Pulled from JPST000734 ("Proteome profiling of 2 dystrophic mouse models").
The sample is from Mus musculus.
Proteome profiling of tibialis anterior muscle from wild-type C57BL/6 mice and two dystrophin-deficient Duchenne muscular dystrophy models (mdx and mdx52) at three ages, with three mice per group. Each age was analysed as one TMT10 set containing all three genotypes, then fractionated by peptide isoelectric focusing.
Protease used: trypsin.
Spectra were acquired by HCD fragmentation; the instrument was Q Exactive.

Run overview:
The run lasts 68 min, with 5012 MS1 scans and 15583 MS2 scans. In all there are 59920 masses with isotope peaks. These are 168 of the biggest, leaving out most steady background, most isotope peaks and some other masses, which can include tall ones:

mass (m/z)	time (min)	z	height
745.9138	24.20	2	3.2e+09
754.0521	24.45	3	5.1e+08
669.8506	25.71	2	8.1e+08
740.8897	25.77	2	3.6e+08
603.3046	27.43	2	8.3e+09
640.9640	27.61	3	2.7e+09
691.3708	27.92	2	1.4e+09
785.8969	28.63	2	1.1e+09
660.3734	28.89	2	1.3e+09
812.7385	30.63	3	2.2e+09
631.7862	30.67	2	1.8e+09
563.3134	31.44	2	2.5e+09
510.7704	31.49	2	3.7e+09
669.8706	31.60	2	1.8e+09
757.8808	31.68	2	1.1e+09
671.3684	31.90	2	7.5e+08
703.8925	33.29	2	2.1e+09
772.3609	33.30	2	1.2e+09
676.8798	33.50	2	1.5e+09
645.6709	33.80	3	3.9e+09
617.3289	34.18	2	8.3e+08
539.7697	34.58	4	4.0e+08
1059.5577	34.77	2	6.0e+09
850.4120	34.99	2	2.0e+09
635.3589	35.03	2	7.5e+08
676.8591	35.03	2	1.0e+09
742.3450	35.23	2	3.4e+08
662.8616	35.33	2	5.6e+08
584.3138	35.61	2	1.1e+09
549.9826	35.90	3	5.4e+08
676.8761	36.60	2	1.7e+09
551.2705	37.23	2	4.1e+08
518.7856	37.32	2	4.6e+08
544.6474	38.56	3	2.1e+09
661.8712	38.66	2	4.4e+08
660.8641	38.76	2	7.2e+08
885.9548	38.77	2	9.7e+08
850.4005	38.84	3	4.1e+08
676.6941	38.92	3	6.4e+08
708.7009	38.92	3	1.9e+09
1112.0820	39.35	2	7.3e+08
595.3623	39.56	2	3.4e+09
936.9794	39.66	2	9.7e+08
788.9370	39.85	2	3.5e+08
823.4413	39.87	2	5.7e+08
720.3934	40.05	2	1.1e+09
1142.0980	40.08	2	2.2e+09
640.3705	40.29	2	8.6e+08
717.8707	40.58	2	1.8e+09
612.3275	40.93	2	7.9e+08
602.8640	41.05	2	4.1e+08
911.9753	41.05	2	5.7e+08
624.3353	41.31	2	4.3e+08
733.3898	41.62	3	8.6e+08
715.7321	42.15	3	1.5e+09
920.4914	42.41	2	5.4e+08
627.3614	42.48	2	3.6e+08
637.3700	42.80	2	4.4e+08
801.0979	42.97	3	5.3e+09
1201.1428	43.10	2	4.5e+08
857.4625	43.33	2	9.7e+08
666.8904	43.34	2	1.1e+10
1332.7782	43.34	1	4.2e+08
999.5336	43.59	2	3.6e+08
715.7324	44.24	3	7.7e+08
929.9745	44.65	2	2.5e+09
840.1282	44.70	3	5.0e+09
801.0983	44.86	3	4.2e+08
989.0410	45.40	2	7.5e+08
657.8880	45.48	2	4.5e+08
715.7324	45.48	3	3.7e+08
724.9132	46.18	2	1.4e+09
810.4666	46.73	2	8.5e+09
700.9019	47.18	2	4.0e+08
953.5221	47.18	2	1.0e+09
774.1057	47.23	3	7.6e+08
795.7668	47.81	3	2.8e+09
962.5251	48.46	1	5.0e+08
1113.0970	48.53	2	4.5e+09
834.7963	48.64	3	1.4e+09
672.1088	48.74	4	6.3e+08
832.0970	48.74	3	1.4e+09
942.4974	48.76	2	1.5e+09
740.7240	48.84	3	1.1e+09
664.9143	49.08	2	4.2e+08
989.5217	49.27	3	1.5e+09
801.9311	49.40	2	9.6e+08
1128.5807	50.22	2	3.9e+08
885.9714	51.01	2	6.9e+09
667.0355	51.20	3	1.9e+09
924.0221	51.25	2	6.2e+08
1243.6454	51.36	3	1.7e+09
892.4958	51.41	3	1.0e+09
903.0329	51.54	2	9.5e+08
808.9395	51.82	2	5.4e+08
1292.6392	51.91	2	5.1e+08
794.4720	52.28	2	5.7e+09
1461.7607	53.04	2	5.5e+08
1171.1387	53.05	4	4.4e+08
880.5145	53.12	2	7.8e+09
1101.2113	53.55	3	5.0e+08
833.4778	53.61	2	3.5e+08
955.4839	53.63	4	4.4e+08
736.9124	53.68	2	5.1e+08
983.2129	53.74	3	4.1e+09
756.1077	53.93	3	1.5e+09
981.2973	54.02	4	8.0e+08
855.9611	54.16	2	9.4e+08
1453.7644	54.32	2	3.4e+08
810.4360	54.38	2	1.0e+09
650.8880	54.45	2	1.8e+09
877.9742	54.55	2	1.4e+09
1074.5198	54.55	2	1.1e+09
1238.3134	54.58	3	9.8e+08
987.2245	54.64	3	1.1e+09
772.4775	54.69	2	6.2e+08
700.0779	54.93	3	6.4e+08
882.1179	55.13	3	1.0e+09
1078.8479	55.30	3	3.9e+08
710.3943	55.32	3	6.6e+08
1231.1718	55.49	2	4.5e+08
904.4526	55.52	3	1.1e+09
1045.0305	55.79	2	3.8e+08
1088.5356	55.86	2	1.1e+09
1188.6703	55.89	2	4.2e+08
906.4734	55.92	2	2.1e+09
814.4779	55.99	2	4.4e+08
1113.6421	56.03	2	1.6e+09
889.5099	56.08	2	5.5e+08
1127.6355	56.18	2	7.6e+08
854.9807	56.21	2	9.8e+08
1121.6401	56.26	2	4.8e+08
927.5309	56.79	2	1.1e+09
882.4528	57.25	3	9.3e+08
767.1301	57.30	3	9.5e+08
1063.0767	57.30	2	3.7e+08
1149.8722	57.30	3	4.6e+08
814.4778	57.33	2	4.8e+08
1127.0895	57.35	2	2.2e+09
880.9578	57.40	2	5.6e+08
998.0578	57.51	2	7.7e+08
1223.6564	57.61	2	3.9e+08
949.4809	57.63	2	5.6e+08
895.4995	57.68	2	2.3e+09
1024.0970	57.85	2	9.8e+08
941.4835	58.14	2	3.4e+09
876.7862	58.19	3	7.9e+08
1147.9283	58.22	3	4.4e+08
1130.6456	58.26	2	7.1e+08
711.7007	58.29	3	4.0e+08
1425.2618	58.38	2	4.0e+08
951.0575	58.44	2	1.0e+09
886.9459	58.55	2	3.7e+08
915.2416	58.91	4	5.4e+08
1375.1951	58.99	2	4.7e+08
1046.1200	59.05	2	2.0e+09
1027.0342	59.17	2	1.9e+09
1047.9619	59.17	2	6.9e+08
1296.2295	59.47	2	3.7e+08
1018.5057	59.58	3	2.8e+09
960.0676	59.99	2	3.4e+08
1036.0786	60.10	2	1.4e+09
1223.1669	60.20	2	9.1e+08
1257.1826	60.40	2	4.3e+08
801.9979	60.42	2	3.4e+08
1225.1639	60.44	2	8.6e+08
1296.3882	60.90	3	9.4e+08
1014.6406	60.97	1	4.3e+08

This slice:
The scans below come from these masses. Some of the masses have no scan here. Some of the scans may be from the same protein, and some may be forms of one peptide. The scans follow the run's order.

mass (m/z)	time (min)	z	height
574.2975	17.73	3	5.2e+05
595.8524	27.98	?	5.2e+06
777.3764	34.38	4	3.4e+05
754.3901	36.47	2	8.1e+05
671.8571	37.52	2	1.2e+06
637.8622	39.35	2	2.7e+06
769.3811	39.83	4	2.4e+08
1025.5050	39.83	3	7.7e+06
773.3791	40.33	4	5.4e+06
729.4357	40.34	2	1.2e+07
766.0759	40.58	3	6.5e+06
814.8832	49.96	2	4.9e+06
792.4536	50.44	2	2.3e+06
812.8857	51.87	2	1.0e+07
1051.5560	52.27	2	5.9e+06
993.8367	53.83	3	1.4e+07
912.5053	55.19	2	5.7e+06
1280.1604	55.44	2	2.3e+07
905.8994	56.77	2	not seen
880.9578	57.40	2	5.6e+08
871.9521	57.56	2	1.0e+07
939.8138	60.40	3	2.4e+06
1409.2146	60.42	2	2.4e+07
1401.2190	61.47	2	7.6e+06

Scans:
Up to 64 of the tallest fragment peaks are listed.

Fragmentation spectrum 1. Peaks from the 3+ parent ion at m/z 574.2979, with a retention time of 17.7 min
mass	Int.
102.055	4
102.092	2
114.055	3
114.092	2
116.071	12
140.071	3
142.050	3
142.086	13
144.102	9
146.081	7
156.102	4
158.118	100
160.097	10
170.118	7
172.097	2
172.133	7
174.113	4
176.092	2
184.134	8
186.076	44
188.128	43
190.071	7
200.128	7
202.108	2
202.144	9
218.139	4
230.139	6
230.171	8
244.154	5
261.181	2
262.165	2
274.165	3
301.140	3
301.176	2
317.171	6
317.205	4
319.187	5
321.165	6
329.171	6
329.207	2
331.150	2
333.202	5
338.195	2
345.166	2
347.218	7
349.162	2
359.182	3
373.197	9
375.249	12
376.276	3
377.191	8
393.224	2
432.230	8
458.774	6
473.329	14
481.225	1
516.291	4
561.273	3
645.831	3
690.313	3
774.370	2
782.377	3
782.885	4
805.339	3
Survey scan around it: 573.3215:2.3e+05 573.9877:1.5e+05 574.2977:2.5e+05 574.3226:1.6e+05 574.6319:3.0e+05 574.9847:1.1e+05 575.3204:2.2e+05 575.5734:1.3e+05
Peptide matches:
* (tmt)-SDEEDRASEPK(tmt) (very likely)
From: Zinc finger CCCH domain-containing protein 18 (Zc3h18, Q0P678)
Matched peaks: 376.276 y1, 473.329 y2, 458.774 y6²⁺, 516.291 y7²⁺, 317.205 b1, 432.230 b2, 561.273 b3, 690.313 b4, 805.339 b5, 481.225 b6²⁺, 102.055 imm E, 230.171 whole tag

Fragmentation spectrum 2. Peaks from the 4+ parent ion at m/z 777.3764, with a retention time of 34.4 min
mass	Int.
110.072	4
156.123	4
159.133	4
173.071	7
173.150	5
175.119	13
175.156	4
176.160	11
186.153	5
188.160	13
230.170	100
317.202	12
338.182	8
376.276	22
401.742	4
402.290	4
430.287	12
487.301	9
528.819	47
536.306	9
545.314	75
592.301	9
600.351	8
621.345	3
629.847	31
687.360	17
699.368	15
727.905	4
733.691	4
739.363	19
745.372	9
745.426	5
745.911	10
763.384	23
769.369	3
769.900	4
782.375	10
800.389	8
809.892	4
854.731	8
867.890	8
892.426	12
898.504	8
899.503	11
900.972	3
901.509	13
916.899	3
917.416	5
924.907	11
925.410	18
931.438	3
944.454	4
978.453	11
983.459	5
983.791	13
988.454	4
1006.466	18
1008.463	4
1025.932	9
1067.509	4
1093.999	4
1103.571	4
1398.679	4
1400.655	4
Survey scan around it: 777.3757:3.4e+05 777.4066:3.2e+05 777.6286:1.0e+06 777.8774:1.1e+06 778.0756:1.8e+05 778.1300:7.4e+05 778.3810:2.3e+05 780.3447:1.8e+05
Peptide matches:
* (tmt)-SLDW(diox)ENPTEREDDSDK(tmt)YC(cam)K(tmt) (very likely)
From: Glycogen debranching enzyme (Agl, F8VPN4)
Matched peaks: 376.276 y1, 536.306 y2, 699.368 y3, 528.819 y4²⁺, 629.847 y6²⁺, 687.360 y7²⁺, 854.731 y16³⁺, 317.202 b1, 430.287 b2, 545.314 b3, 763.384 b4, 892.426 b5, 1006.466 b6, 924.907 b13²⁺, 1025.932 b15²⁺, 800.389 y9-H2O²⁺, 988.454 b6-H2O, 402.290 a2, 230.170 whole tag, 925.410 b13²⁺+i

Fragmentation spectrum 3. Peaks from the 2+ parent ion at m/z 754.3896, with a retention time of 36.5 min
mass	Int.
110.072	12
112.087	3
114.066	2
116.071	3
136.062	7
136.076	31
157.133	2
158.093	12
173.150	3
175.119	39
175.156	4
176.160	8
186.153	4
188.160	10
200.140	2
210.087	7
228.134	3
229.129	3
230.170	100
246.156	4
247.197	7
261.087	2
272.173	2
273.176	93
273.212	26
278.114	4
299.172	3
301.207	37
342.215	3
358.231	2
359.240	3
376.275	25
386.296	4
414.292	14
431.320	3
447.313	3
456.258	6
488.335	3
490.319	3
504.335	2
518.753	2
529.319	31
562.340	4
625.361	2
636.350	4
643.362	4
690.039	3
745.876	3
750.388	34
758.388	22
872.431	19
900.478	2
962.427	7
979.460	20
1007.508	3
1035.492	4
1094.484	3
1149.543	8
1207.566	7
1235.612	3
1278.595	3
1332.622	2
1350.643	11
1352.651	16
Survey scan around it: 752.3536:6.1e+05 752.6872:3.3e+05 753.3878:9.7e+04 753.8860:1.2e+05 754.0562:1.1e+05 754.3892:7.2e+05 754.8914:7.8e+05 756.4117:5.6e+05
Peptide matches:
* (tmt)-ALDNDNYNLAR (near certain)
From: Glycogen debranching enzyme (Agl, F8VPN4)
Matched peaks: 175.119 y1, 246.156 y2, 359.240 y3, 636.350 y5, 750.388 y6, 979.460 y8, 1094.484 y9, 1207.566 y10, 301.207 b1, 414.292 b2, 529.319 b3, 643.362 b4, 758.388 b5, 872.431 b6, 1035.492 b7, 1149.543 b8, 158.093 y1-NH3, 229.129 y2-NH3, 342.215 y3-NH3, 456.258 y4-NH3, 962.427 y8-NH3, 273.212 a1, 386.296 a2, 745.876 precursor-NH3²⁺, 200.140 internal-NL-CO, 228.134 internal-NL, 278.114 internal-NY, 299.172 internal-NLA, 112.087 imm R-NH3, 136.076 imm Y, 230.170 whole tag

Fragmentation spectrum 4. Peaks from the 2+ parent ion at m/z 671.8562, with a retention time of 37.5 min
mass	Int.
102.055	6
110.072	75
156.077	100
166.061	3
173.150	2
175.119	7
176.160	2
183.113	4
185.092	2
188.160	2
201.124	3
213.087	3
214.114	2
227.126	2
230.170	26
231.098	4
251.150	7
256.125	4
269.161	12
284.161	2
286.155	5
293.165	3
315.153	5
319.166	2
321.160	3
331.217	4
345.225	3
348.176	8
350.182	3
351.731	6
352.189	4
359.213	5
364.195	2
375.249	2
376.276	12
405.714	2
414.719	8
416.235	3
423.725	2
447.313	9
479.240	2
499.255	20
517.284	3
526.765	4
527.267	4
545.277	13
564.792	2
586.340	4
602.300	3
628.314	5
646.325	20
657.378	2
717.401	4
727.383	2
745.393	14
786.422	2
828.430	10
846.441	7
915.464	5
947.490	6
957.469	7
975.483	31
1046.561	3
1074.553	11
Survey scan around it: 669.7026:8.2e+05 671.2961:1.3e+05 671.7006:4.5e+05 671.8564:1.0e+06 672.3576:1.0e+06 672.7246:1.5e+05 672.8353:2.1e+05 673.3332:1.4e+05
Peptide matches:
* (tmt)-EGETVTEVIH (near certain)
From: Periostin (Postn, Q62009)
Matched peaks: 156.077 y1, 269.161 y2, 359.213 b1, 416.235 b2, 545.277 b3, 646.325 b4, 745.393 b5, 846.441 b6, 975.483 b7, 1074.553 b8, 251.150 y2-H2O, 527.267 b3-H2O, 628.314 b4-H2O, 727.383 b5-H2O, 828.430 b6-H2O, 957.469 b7-H2O, 331.217 a1, 517.284 a3, 717.401 a5, 947.490 a7, 1046.561 a8, 183.113 internal-TV-H2O, 201.124 internal-TV, 213.087 internal-ET-H2O, 231.098 internal-ET, 102.055 imm E, 110.072 imm H, 230.170 whole tag

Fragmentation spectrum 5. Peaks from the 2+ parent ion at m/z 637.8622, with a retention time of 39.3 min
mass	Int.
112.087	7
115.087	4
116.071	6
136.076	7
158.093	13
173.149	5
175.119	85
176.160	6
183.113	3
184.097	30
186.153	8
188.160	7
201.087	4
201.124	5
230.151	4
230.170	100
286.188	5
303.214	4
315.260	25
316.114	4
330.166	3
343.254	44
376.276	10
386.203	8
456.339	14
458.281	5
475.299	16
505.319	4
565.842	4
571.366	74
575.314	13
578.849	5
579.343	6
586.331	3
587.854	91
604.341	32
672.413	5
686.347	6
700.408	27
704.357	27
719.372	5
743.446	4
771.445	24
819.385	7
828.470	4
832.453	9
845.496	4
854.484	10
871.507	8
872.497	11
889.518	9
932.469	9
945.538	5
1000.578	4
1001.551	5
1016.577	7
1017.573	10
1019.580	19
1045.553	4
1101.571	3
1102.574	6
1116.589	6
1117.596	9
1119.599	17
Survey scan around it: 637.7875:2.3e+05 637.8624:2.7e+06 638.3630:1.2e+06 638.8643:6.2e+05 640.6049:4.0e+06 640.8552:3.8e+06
Peptide matches:
* (tmt)-LLDEATK(succ)R (very likely)
From: Ryanodine receptor 1 (Ryr1, E9PZQ0)
Matched peaks: 175.119 y1, 575.314 y4, 704.357 y5, 819.385 y6, 932.469 y7, 343.254 b1, 456.339 b2, 571.366 b3, 700.408 b4, 771.445 b5, 872.497 b6, 158.093 y1-NH3, 386.203 y2-NH3, 686.347 y5-H2O, 854.484 b6-H2O, 315.260 a1, 672.413 a4, 743.446 a5, 201.087 internal-EA, 316.114 internal-DEA, 330.166 internal-TK(succ), 112.087 imm R-NH3, 230.170 whole tag

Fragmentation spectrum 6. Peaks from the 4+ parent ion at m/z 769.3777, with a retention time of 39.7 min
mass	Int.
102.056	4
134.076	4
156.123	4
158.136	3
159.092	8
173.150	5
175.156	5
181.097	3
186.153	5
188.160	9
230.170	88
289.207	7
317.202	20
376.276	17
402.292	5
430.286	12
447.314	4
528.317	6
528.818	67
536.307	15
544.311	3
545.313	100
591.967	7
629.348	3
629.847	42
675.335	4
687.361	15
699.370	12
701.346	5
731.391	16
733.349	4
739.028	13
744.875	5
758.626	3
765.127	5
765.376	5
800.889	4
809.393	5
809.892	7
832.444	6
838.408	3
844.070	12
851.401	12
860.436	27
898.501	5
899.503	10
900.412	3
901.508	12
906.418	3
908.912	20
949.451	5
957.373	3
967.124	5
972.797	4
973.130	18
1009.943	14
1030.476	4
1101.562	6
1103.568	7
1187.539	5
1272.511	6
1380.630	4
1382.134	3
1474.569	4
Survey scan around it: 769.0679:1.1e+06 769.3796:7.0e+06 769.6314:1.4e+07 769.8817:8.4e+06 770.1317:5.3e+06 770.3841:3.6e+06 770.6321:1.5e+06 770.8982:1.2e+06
Relative to scan 2, this peptide measures about 31.99 Da lighter. Shared peaks include scan 2's b2, b3, y1, y2, y3, y4²⁺, y6²⁺ and y7²⁺. Moved by the same mass, divided by the ion's charge: scan 2's b4 to 731.391, b5 to 860.436, b13²⁺ to 908.912, b15²⁺ to 1009.943, y16³⁺ to 844.070.
Peptide matches:
* (tmt)-SLDWENPTEREDDSDK(tmt)YC(cam)K(tmt) (near certain)
From: Glycogen debranching enzyme (Agl, F8VPN4)
Matched peaks: 376.276 y1, 536.307 y2, 699.370 y3, 528.818 y4²⁺, 629.847 y6²⁺, 687.361 y7²⁺, 744.875 y8²⁺, 809.393 y9²⁺, 591.967 y10³⁺, 739.028 y14³⁺, 844.070 y16³⁺, 317.202 b1, 430.286 b2, 545.313 b3, 731.391 b4, 860.436 b5, 851.401 b12²⁺, 908.912 b13²⁺, 1009.943 b15²⁺, 900.412 b18³⁺, 800.889 y9-NH3²⁺, 289.207 a1, 402.292 a2, 832.444 a5, 765.127 precursor-NH3⁴⁺, 102.056 imm E, 159.092 imm W, 230.170 whole tag, 765.376 precursor-NH3⁴⁺+i, 809.892 y9²⁺+i

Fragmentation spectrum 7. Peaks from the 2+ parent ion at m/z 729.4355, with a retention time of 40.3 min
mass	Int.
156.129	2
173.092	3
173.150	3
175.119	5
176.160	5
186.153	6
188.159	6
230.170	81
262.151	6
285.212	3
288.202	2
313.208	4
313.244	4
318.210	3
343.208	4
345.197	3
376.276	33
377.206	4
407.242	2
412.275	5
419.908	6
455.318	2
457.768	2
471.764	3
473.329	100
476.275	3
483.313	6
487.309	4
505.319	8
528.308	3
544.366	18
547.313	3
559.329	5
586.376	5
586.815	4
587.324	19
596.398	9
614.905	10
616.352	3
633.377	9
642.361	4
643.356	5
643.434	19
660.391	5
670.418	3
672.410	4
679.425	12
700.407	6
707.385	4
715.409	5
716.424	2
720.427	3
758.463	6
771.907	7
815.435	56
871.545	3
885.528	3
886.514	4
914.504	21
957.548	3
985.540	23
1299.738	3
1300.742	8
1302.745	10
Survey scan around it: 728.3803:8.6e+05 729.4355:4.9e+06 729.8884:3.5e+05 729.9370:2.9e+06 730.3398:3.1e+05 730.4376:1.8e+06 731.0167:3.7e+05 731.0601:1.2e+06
Peptide matches:
* (tmt)-EK(succ)LDVAPK(tmt) (very likely)
From: Ryanodine receptor 1 (Ryr1, E9PZQ0)
Matched peaks: 376.276 y1, 473.329 y2, 544.366 y3, 643.434 y4, 758.463 y5, 871.545 y6, 587.324 b2, 700.407 b3, 815.435 b4, 914.504 b5, 985.540 b6, 455.318 y2-H2O, 559.329 a2, 672.410 a3, 886.514 a5, 957.548 a6, 720.427 precursor-H2O²⁺, 230.170 whole tag

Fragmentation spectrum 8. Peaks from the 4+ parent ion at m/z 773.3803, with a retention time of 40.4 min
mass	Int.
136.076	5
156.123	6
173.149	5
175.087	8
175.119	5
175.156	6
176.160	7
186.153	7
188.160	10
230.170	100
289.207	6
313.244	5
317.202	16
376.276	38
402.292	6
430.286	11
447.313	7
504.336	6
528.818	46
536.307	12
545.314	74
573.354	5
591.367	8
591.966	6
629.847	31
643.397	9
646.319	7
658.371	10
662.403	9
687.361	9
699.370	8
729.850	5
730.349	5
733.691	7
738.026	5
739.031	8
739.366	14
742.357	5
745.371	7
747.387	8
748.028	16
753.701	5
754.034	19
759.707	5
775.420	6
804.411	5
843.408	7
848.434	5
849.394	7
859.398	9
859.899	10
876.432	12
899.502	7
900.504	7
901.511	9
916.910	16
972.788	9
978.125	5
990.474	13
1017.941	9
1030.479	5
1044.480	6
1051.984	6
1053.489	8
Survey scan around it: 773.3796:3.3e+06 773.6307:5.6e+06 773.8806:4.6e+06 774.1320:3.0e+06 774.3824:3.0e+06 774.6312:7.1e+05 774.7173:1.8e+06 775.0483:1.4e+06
Compared with scan 6, this peptide measures about 16.01 Da heavier. Recurring here: scan 6's y1, y2, y3, y4²⁺, y6²⁺, y7²⁺, y10³⁺ and y14³⁺. Moved by the same mass, divided by the ion's charge: scan 6's b4 to 747.387, b5 to 876.432, b12²⁺ to 859.398, b13²⁺ to 916.910, b15²⁺ to 1017.941.
Peptide matches:
* (tmt)-SLDW(ox)ENPTEREDDSDK(tmt)YC(cam)K(tmt) (very likely)
From: Glycogen debranching enzyme (Agl, F8VPN4)
Matched peaks: 376.276 y1, 536.307 y2, 699.370 y3, 528.818 y4²⁺, 629.847 y6²⁺, 687.361 y7²⁺, 591.966 y10³⁺, 739.031 y14³⁺, 849.394 y16³⁺, 317.202 b1, 430.286 b2, 545.314 b3, 747.387 b4, 876.432 b5, 990.474 b6, 859.398 b12²⁺, 916.910 b13²⁺, 1017.941 b15²⁺, 289.207 a1, 402.292 a2, 848.434 a5, 136.076 imm Y, 230.170 whole tag, 739.366 y14³⁺+i, 859.899 b12²⁺+i

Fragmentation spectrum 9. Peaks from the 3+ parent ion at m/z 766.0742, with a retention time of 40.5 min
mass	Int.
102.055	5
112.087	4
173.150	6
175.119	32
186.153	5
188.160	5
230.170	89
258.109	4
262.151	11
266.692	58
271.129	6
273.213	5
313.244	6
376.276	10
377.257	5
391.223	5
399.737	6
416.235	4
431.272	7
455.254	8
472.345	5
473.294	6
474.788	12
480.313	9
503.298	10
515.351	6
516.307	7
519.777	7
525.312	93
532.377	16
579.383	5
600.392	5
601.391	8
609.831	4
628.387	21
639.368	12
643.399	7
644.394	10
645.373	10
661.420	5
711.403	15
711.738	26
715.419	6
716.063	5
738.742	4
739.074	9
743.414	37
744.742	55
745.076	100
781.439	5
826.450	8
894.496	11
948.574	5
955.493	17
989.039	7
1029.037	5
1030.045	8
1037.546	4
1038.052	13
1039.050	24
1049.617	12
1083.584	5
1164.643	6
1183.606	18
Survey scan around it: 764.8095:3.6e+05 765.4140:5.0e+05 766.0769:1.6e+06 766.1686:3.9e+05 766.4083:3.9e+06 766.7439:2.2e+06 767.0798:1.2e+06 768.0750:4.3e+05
Peptide matches:
* (tmt)-GLK(succ)DM(ox)ELDTSSIEK(tmt)R (very likely)
From: Ryanodine receptor 1 (Ryr1, E9PZQ0)
Matched peaks: 175.119 y1, 532.377 y2, 266.692 y2²⁺, 661.420 y3, 431.272 y5²⁺, 948.574 y6, 474.788 y6²⁺, 1049.617 y7, 525.312 y7²⁺, 1164.643 y8, 639.368 y9²⁺, 628.387 b3, 743.414 b4, 515.351 y2-NH3, 644.394 y3-NH3, 516.307 y7-H2O²⁺, 826.450 b5-CH4SO, 955.493 b6-CH4SO, 1183.606 b8-CH4SO, 600.392 a3, 715.419 a4, 744.742 precursor-CH4SO³⁺, 102.055 imm E, 112.087 imm R-NH3, 230.170 whole tag, 745.076 precursor-CH4SO³⁺+i

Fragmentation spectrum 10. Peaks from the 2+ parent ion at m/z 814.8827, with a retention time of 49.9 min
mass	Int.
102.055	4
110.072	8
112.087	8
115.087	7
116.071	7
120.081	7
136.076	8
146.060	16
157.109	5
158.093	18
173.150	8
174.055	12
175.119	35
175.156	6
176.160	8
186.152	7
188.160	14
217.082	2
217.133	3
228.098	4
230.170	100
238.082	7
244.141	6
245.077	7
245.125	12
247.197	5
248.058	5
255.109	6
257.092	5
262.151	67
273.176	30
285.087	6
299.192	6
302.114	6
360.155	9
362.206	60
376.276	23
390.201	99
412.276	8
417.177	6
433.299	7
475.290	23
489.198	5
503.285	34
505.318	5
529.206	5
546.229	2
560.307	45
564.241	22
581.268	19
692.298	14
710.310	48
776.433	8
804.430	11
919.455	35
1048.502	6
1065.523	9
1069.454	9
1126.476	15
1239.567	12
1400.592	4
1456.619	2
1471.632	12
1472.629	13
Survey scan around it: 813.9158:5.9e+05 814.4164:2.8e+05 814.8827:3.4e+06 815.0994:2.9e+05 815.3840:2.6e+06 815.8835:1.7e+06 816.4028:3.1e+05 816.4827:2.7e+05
Peptide matches:
* (tmt)-C(cam)LGPFDEW(kyn)ESR (very likely)
From: Glycogen debranching enzyme (Agl, F8VPN4)
Matched peaks: 175.119 y1, 262.151 y2, 581.268 y4, 710.310 y5, 1069.454 y8, 1126.476 y9, 1239.567 y10, 390.201 b1, 503.285 b2, 560.307 b3, 804.430 b5, 919.455 b6, 1048.502 b7, 157.109 y1-H2O, 158.093 y1-NH3, 244.141 y2-H2O, 245.125 y2-NH3, 564.241 y4-NH3, 692.298 y5-H2O, 362.206 a1, 475.290 a2, 776.433 a5, 217.082 internal-ES, 245.077 internal-DE, 360.155 internal-PFD, 417.177 internal-GPFD, 489.198 internal-PFDE, 102.055 imm E, 112.087 imm R-NH3, 120.081 imm F, 230.170 whole tag

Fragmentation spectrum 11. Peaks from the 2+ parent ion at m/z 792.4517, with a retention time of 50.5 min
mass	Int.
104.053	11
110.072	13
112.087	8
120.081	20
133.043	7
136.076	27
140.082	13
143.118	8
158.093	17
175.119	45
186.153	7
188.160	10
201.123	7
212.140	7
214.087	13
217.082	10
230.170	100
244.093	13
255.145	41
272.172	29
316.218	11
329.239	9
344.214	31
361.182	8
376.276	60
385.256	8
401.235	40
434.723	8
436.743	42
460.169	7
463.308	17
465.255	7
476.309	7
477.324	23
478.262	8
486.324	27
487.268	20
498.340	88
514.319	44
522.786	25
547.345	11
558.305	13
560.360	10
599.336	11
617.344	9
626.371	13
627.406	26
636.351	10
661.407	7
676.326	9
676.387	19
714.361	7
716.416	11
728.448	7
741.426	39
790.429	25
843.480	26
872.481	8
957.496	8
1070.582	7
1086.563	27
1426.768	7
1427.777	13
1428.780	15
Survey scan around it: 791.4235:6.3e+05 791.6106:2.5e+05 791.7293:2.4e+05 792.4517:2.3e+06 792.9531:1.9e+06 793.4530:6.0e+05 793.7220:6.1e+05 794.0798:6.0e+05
Peptide matches:
* (tmt)-NGIITDQDLLPR (near certain)
From: Myotubularin-related protein 10 (Mtmr10, Q7TPM9)
Matched peaks: 175.119 y1, 272.172 y2, 385.256 y3, 498.340 y4, 741.426 y6, 957.496 y8, 1070.582 y9, 344.214 b1, 401.235 b2, 514.319 b3, 627.406 b4, 728.448 b5, 843.480 b6, 1086.563 b8, 158.093 y1-NH3, 255.145 y2-NH3, 316.218 a1, 486.324 a3, 217.082 internal-TD, 244.093 internal-DQ, 460.169 internal-TDQD, 112.087 imm R-NH3, 230.170 whole tag

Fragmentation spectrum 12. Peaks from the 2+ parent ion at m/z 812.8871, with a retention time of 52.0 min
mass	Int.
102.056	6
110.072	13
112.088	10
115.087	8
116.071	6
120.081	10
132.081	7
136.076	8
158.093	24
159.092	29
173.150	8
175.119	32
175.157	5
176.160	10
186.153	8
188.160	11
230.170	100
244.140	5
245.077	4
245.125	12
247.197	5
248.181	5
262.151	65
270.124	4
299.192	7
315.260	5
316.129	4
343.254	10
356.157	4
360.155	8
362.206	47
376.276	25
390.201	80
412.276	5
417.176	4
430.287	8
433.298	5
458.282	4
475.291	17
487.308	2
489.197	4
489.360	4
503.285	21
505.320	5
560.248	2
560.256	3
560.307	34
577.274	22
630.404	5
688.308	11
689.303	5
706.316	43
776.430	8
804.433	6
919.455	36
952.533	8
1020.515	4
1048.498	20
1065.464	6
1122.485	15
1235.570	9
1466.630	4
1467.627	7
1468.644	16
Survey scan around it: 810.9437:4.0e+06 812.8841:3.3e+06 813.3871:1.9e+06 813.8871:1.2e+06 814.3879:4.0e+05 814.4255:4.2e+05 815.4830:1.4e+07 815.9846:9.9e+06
Relative to scan 10, this peptide measures about 3.99 Da lighter. Shared peaks include scan 10's b1, b2, b3, b5, b6, b7, y1 and y2. Moved by the same mass: that scan's y4 to 577.274, y5 to 706.316, y8 to 1065.464, y9 to 1122.485, y10 to 1235.570.
Peptide matches:
* (tmt)-C(cam)LGPFDEWESR (near certain)
From: Glycogen debranching enzyme (Agl, F8VPN4)
Matched peaks: 175.119 y1, 262.151 y2, 577.274 y4, 706.316 y5, 1065.464 y8, 1122.485 y9, 1235.570 y10, 390.201 b1, 503.285 b2, 560.307 b3, 804.433 b5, 919.455 b6, 1048.498 b7, 158.093 y1-NH3, 244.140 y2-H2O, 245.125 y2-NH3, 560.248 y4-NH3, 688.308 y5-H2O, 362.206 a1, 475.291 a2, 776.430 a5, 245.077 internal-DE, 316.129 internal-EW, 360.155 internal-PFD, 417.176 internal-GPFD, 489.197 internal-PFDE, 102.056 imm E, 112.088 imm R-NH3, 120.081 imm F, 159.092 imm W, 230.170 whole tag

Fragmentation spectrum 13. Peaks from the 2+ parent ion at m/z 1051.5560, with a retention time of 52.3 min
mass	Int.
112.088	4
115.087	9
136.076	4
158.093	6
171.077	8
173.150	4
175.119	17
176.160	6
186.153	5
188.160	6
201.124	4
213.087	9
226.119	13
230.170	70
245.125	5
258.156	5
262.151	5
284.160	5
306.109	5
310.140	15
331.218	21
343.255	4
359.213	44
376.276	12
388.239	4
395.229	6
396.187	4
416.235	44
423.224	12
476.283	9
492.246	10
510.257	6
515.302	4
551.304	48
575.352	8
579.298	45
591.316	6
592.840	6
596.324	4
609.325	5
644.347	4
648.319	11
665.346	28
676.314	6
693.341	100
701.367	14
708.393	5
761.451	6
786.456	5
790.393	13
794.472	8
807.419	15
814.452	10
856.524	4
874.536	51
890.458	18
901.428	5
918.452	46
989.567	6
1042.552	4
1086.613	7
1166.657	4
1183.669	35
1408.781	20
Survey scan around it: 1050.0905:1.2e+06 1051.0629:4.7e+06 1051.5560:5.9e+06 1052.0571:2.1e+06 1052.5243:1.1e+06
Peptide matches:
* (tmt)-EGYNPQPPDLSVVTLSR isolated at M+1 (very likely)
From: Ryanodine receptor 1 (Ryr1, E9PZQ0)
Matched peaks: 175.119 y1, 262.151 y2, 476.283 y4, 575.352 y5, 761.451 y7, 874.536 y8, 989.567 y9, 1086.613 y10, 1183.669 y11, 1408.781 y13, 359.213 b1, 416.235 b2, 579.298 b3, 693.341 b4, 790.393 b5, 918.452 b6, 158.093 y1-NH3, 245.125 y2-NH3, 856.524 y8-H2O, 676.314 b4-NH3, 901.428 b6-NH3, 331.218 a1, 388.239 a2, 551.304 a3, 665.346 a4, 890.458 a6, 1042.552 precursor-NH3²⁺, 201.124 internal-LS, 213.087 internal-PD, 226.119 internal-PQ, 310.140 internal-PPD, 423.224 internal-PPDL, 510.257 internal-PPDLS, 609.325 internal-PPDLSV, 112.088 imm R-NH3, 136.076 imm Y, 230.170 whole tag

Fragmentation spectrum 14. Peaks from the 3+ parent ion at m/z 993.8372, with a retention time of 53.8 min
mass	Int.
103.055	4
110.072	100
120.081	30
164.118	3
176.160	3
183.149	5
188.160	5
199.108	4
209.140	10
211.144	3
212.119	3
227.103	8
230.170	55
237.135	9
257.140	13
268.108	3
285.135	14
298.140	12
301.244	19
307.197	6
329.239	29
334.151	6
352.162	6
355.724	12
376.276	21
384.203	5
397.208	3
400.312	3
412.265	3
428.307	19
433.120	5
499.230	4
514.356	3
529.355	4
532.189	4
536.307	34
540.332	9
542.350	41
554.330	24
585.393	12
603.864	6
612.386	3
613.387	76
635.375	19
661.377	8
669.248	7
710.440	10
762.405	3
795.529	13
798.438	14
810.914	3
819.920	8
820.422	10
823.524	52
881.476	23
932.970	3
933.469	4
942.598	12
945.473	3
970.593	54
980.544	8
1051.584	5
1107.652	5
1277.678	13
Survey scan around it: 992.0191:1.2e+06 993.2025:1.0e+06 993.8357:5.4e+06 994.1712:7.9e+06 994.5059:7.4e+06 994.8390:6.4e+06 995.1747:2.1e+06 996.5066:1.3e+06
Peptide matches:
* (tmt)-VVNAPIFHVN(deam)SDDPEAVM(ox)YVC(cam)K(tmt) (near certain)
From: 2-oxoglutarate dehydrogenase complex component E1 (Ogdh, Q60597)
Matched peaks: 376.276 y1, 536.307 y2, 635.375 y3, 798.438 y4, 945.473 y5, 329.239 b1, 428.307 b2, 542.350 b3, 613.387 b4, 710.440 b5, 823.524 b6, 970.593 b7, 1107.652 b8, 554.330 b8²⁺, 603.864 b9²⁺, 661.377 b10²⁺, 762.405 b12²⁺, 819.920 b13²⁺, 932.970 b15²⁺, 881.476 y5-CH4SO, 980.544 y6-CH4SO, 1051.584 y7-CH4SO, 1277.678 y9-CH4SO, 810.914 b13-H2O²⁺, 301.244 a1, 400.312 a2, 514.356 a3, 585.393 a4, 795.529 a6, 942.598 a7, 183.149 internal-PI-CO, 199.108 internal-PE-CO, 209.140 internal-HV-CO, 211.144 internal-PI, 227.103 internal-PE, 237.135 internal-HV, 257.140 internal-FH-CO, 285.135 internal-FH, 298.140 internal-PEA, 352.162 internal-HVN(deam), 384.203 internal-FHV, 397.208 internal-PEAV, 433.120 internal-N(deam)SDD, 499.230 internal-FHVN(deam), 110.072 imm H, 120.081 imm F, 230.170 whole tag, 820.422 b13²⁺+i, 933.469 b15²⁺+i

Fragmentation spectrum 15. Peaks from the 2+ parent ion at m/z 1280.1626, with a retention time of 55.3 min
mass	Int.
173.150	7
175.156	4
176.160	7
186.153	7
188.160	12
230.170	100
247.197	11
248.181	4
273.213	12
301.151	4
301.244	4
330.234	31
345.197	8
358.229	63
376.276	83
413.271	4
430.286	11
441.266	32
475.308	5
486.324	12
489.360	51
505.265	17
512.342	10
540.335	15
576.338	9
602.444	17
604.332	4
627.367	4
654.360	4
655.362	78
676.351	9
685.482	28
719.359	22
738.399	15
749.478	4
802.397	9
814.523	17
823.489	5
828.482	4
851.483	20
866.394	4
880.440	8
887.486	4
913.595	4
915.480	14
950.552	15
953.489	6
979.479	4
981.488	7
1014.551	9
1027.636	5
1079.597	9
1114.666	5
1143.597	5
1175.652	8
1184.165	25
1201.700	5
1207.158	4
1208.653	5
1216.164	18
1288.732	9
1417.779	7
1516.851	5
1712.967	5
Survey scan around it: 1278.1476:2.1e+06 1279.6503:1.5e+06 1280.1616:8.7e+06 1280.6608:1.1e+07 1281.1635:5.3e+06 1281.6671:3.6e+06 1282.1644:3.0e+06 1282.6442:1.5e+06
Peptide matches:
* (tmt)-QMVDM(diox)LVESSSNVEM(ox)ILK(tmt) (long shot)
* (tmt)-QM(diox)VDMLVESSSNVEM(ox)ILK(tmt) (long shot)
The site of the modification is ambiguous.
From: Ryanodine receptor 1 (Ryr1, E9PZQ0), if the peptide is right
Matched peaks (best match): 376.276 y1, 489.360 y2, 602.444 y3, 749.478 y4, 358.229 b1, 866.394 b5, 979.479 b6, 685.482 y4-CH4SO, 814.523 y5-CH4SO, 913.595 y6-CH4SO, 1027.636 y7-CH4SO, 1114.666 y8-CH4SO, 1201.700 y9-CH4SO, 1288.732 y10-CH4SO, 1417.779 y11-CH4SO, 1516.851 y12-CH4SO, 330.234 a1, 301.151 internal-SNV, 230.170 whole tag

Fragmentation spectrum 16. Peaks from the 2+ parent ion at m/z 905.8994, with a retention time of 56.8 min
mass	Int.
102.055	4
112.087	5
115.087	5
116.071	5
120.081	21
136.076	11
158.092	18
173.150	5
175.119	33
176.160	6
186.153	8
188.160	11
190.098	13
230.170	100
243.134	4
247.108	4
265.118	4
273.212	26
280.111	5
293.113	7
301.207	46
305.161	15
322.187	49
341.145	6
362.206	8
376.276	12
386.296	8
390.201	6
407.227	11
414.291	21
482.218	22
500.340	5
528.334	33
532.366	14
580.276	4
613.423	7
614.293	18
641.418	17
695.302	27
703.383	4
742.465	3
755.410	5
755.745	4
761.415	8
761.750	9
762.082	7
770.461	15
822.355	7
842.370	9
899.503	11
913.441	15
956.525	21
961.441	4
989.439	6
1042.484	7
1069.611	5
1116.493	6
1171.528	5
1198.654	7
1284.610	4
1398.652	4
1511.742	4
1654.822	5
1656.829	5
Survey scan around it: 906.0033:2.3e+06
Peptide matches:
* (tmt)-C(cam)W(kyn)DFFPAGDC(cam)FR (very likely)
From: Ryanodine receptor 1 (Ryr1, E9PZQ0) (or a close relative)
Matched peaks: 175.119 y1, 322.187 y2, 482.218 y3, 822.355 y7, 1116.493 y9, 390.201 b1, 580.276 b2, 695.302 b3, 842.370 b4, 989.439 b5, 158.092 y1-NH3, 305.161 y2-NH3, 362.206 a1, 961.441 a5, 341.145 internal-PAGD, 112.087 imm R-NH3, 120.081 imm F, 230.170 whole tag

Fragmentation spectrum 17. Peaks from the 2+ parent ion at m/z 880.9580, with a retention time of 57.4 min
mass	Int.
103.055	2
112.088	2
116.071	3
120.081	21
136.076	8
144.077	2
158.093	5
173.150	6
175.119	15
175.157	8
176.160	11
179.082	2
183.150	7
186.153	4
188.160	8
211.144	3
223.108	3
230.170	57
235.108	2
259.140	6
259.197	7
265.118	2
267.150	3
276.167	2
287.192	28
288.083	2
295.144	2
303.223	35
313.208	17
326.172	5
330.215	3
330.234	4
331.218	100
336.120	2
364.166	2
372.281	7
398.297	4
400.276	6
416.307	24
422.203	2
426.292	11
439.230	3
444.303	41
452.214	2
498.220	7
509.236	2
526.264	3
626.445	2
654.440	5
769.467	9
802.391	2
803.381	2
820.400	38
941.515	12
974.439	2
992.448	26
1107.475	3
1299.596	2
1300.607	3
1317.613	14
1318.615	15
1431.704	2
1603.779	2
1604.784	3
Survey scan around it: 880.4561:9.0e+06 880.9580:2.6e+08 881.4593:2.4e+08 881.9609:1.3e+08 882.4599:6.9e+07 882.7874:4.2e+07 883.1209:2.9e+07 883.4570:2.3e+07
Peptide matches:
* (tmt)-TIPIDGDFFSYTR (near certain)
From: Aldehyde dehydrogenase, mitochondrial (Aldh2, P47738)
Matched peaks: 175.119 y1, 276.167 y2, 439.230 y3, 526.264 y4, 820.400 y6, 992.448 y8, 1107.475 y9, 1317.613 y11, 331.218 b1, 444.303 b2, 654.440 b4, 769.467 b5, 941.515 b7, 158.093 y1-NH3, 259.140 y2-NH3, 422.203 y3-NH3, 509.236 y4-NH3, 802.391 y6-H2O, 974.439 y8-H2O, 1299.596 y11-H2O, 426.292 b2-H2O, 303.223 a1, 416.307 a2, 626.445 a4, 183.150 internal-IP-CO, 211.144 internal-IP, 235.108 internal-FS, 265.118 internal-YT, 267.150 internal-FF-CO, 288.083 internal-DGD, 295.144 internal-FF, 326.172 internal-PID, 498.220 internal-PIDGD, 112.088 imm R-NH3, 120.081 imm F, 136.076 imm Y, 230.170 whole tag, 1300.607 y11-H2O+i, 1318.615 y11+i

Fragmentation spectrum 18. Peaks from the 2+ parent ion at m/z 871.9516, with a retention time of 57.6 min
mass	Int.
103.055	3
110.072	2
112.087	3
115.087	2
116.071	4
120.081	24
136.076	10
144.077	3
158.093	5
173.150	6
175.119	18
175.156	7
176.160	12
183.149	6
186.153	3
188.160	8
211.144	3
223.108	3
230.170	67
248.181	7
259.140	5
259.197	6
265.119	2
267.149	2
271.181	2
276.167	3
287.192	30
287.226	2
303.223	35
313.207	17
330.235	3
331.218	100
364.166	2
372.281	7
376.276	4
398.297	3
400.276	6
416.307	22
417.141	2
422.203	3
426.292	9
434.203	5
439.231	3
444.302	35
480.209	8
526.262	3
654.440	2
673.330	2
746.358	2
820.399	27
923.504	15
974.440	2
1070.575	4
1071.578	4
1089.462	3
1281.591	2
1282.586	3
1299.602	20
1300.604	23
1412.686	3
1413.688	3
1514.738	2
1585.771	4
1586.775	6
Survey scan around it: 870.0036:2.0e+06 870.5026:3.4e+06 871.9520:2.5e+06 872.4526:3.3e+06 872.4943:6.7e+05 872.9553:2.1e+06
Relative to scan 17, the neutral mass is about 18.01 Da lighter. Recurring here: scan 17's b1, b2, b4, y1, y2, y3, y4 and y6. Shifted by that mass: that scan's b7 to 923.504, y8 to 974.440, y9 to 1089.462, y11 to 1299.602.
Peptide matches:
* (tmt)-TIPIDGD(-h2o)FFSYTR (likely)
* (tmt)-TIPID(-h2o)GDFFSYTR (long shot)
The site of the modification is ambiguous.
From: Aldehyde dehydrogenase, mitochondrial (Aldh2, P47738)
Matched peaks (best match): 175.119 y1, 276.167 y2, 439.231 y3, 526.262 y4, 673.330 y5, 820.399 y6, 974.440 y8, 1089.462 y9, 1299.602 y11, 1412.686 y12, 331.218 b1, 444.302 b2, 654.440 b4, 923.504 b7, 1070.575 b8, 158.093 y1-NH3, 259.140 y2-NH3, 422.203 y3-NH3, 1281.591 y11-H2O, 1282.586 y11-NH3, 426.292 b2-H2O, 303.223 a1, 416.307 a2, 183.149 internal-IP-CO, 211.144 internal-IP, 265.119 internal-YT, 417.141 internal-DGD(-h2o)F, 480.209 internal-PIDGD(-h2o), 112.087 imm R-NH3, 120.081 imm F, 136.076 imm Y, 230.170 whole tag, 1071.578 b8+i, 1300.604 y11+i, 1413.688 y12+i

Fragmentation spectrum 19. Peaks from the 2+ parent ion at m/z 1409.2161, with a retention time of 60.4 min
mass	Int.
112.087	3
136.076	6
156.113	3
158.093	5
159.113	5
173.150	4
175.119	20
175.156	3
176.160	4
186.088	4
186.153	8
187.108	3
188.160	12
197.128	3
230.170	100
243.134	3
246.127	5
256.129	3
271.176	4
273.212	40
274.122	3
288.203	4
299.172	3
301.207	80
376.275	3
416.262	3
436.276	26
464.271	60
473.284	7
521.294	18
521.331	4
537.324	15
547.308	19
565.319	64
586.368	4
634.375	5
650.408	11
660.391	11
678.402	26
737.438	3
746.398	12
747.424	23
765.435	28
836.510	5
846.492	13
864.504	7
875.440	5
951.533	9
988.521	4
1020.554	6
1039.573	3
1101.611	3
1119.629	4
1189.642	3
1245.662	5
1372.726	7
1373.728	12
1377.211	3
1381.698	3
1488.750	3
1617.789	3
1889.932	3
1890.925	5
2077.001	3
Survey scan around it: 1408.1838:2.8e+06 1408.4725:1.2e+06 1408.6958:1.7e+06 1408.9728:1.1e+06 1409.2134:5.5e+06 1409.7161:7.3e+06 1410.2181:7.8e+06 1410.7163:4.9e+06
Peptide matches:
* (tmt)-AYTISVSSVEDTM(ox)SLLEC(cam)LGQIR (near certain)
From: Ryanodine receptor 1 (Ryr1, E9PZQ0)
Matched peaks: 175.119 y1, 288.203 y2, 416.262 y3, 473.284 y4, 586.368 y5, 746.398 y6, 875.440 y7, 988.521 y8, 1101.611 y9, 301.207 b1, 464.271 b2, 565.319 b3, 678.402 b4, 765.435 b5, 864.504 b6, 951.533 b7, 1381.698 b11, 158.093 y1-NH3, 271.176 y2-NH3, 1372.726 y12-CH4SO, 1889.932 y17-CH4SO, 547.308 b3-H2O, 660.391 b4-H2O, 747.424 b5-H2O, 846.492 b6-H2O, 1020.554 b8-H2O, 1119.629 b9-H2O, 273.212 a1, 436.276 a2, 537.324 a3, 650.408 a4, 737.438 a5, 836.510 a6, 1377.211 precursor-CH4SO²⁺, 159.113 internal-SV-CO, 186.088 internal-GQ, 187.108 internal-SV, 243.134 internal-LE, 246.127 internal-C(cam)L-CO, 274.122 internal-C(cam)L, 299.172 internal-LGQ, 112.087 imm R-NH3, 136.076 imm Y, 230.170 whole tag, 1373.728 y12-CH4SO+i, 1890.925 y17-CH4SO+i

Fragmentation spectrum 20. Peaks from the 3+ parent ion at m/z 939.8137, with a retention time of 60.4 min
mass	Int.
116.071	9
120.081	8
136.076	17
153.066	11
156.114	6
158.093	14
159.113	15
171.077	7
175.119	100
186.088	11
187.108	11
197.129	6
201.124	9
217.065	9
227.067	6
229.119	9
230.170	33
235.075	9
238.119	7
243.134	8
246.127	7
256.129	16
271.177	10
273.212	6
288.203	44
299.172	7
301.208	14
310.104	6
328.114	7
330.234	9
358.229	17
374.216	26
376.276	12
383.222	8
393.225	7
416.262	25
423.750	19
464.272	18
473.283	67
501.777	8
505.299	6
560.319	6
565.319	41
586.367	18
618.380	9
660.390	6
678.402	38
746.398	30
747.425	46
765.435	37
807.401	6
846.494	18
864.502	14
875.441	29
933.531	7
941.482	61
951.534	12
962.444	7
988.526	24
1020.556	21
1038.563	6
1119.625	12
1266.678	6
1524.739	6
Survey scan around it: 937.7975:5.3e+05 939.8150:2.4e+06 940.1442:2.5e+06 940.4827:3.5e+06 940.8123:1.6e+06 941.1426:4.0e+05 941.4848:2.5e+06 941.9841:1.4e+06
The same neutral mass as scan 19, in a different charge state and at about the same time. The peaks in common include that scan's y1, y2, y3, y4, y5, y6, y7 and y8.
Peptide matches:
* (tmt)-AYTISVSSVEDTM(ox)SLLEC(cam)LGQIR (near certain)
From: Ryanodine receptor 1 (Ryr1, E9PZQ0)
Matched peaks: 175.119 y1, 288.203 y2, 416.262 y3, 473.283 y4, 586.367 y5, 746.398 y6, 875.441 y7, 988.526 y8, 301.208 b1, 464.272 b2, 565.319 b3, 678.402 b4, 765.435 b5, 864.502 b6, 951.534 b7, 1038.563 b8, 1266.678 b10, 158.093 y1-NH3, 271.177 y2-NH3, 660.390 b4-H2O, 747.425 b5-H2O, 846.494 b6-H2O, 933.531 b7-H2O, 1020.556 b8-H2O, 1119.625 b9-H2O, 273.212 a1, 159.113 internal-SV-CO, 186.088 internal-GQ, 187.108 internal-SV, 201.124 internal-IS, 217.065 internal-M(ox)S-H2O, 229.119 internal-VE, 235.075 internal-M(ox)S, 243.134 internal-LE, 299.172 internal-LGQ, 136.076 imm Y, 230.170 whole tag

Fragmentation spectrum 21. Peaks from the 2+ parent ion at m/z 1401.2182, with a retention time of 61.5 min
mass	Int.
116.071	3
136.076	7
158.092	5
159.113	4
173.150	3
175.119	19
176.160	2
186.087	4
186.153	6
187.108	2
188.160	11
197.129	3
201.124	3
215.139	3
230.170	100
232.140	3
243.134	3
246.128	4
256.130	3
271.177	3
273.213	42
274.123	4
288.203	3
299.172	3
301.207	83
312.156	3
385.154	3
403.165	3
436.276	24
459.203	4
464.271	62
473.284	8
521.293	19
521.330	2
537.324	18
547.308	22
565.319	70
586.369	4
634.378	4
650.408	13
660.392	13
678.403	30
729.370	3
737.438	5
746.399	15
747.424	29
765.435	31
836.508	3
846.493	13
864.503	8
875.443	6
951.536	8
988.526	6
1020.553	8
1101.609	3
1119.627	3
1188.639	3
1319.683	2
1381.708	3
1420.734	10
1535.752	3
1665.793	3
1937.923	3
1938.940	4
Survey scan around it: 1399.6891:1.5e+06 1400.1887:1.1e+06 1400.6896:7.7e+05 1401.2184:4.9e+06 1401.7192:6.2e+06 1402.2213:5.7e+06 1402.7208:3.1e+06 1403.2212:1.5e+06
Relative to scan 19, this peptide measures about 16.00 Da lighter. Recurring here: that scan's y1, y2, y4, y5, y6, y7, y8 and y9.
Peptide matches:
* (tmt)-AYTISVSSVEDTMSLLEC(cam)LGQIR (near certain)
From: Ryanodine receptor 1 (Ryr1, E9PZQ0)
Matched peaks: 175.119 y1, 288.203 y2, 473.284 y4, 586.369 y5, 746.399 y6, 875.443 y7, 988.526 y8, 1101.609 y9, 1188.639 y10, 1319.683 y11, 1420.734 y12, 1535.752 y13, 1937.923 y17, 301.207 b1, 464.271 b2, 565.319 b3, 678.403 b4, 765.435 b5, 864.503 b6, 951.536 b7, 1381.708 b11, 158.092 y1-NH3, 271.177 y2-NH3, 729.370 y6-NH3, 547.308 b3-H2O, 660.392 b4-H2O, 747.424 b5-H2O, 846.493 b6-H2O, 1020.553 b8-H2O, 1119.627 b9-H2O, 273.213 a1, 436.276 a2, 537.324 a3, 650.408 a4, 737.438 a5, 836.508 a6, 159.113 internal-SV-CO, 186.087 internal-GQ, 187.108 internal-SV, 197.129 internal-TI-H2O, 201.124 internal-IS, 215.139 internal-TI, 243.134 internal-LE, 246.128 internal-C(cam)L-CO, 274.123 internal-C(cam)L, 299.172 internal-LGQ, 385.154 internal-LEC(cam)-H2O, 403.165 internal-LEC(cam), 459.203 internal-C(cam)LGQ, 136.076 imm Y, 230.170 whole tag, 1938.940 y17+i

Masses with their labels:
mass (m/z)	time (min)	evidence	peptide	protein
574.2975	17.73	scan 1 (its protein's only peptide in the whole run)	(tmt)-SDEEDRASEPK(tmt)	Zc3h18 (rests on one peptide)
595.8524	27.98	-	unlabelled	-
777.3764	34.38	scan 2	(tmt)-SLDW(diox)ENPTEREDDSDK(tmt)YC(cam)K(tmt)	Agl
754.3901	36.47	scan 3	(tmt)-ALDNDNYNLAR	Agl
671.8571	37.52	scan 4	(tmt)-EGETVTEVIH	Postn
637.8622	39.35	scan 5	(tmt)-LLDEATK(succ)R	Ryr1
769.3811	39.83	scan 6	(tmt)-SLDWENPTEREDDSDK(tmt)YC(cam)K(tmt)	Agl
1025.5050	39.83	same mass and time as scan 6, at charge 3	(tmt)-SLDWENPTEREDDSDK(tmt)YC(cam)K(tmt)	Agl
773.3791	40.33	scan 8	(tmt)-SLDW(ox)ENPTEREDDSDK(tmt)YC(cam)K(tmt)	Agl
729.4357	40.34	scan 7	(tmt)-EK(succ)LDVAPK(tmt)	Ryr1
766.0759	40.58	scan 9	(tmt)-GLK(succ)DM(ox)ELDTSSIEK(tmt)R	Ryr1
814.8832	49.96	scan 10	(tmt)-C(cam)LGPFDEW(kyn)ESR	Agl
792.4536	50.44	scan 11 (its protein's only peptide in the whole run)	(tmt)-NGIITDQDLLPR	Mtmr10 (rests on one peptide)
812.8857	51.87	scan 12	(tmt)-C(cam)LGPFDEWESR	Agl
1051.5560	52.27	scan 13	(tmt)-EGYNPQPPDLSVVTLSR isolated at M+1	Ryr1
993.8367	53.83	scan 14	(tmt)-VVNAPIFHVN(deam)SDDPEAVM(ox)YVC(cam)K(tmt)	Ogdh
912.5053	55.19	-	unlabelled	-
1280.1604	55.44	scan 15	(tmt)-QMVDM(diox)LVESSSNVEM(ox)ILK(tmt) (only a guess)	Ryr1, if the peptide is right
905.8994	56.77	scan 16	(tmt)-C(cam)W(kyn)DFFPAGDC(cam)FR	Ryr1 (or a close relative)
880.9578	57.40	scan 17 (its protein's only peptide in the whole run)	(tmt)-TIPIDGDFFSYTR	Aldh2 (rests on one peptide)
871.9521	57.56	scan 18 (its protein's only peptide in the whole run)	(tmt)-TIPIDGD(-h2o)FFSYTR (site uncertain)	Aldh2 (rests on one peptide)
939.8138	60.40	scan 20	(tmt)-AYTISVSSVEDTM(ox)SLLEC(cam)LGQIR	Ryr1
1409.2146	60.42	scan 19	(tmt)-AYTISVSSVEDTM(ox)SLLEC(cam)LGQIR	Ryr1
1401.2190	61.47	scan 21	(tmt)-AYTISVSSVEDTMSLLEC(cam)LGQIR	Ryr1

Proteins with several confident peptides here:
- Scans 2, 3, 6, 8, 10 and 12: 3 peptides of Glycogen debranching enzyme (Agl, F8VPN4). These scans cover residues 64-82, 136-146 and 1431-1441 of its 1532 residues.
- Scans 5, 7, 9, 13, 16, 19, 20 and 21: 6 peptides of Ryanodine receptor 1 (Ryr1, E9PZQ0). These scans cover residues 322-329, 1027-1034, 2142-2164, 2854-2870, 2941-2955 and 5016-5027 of its 5035 residues. 1 of the peptides could also come from a close relative. Scan 15 may belong here too.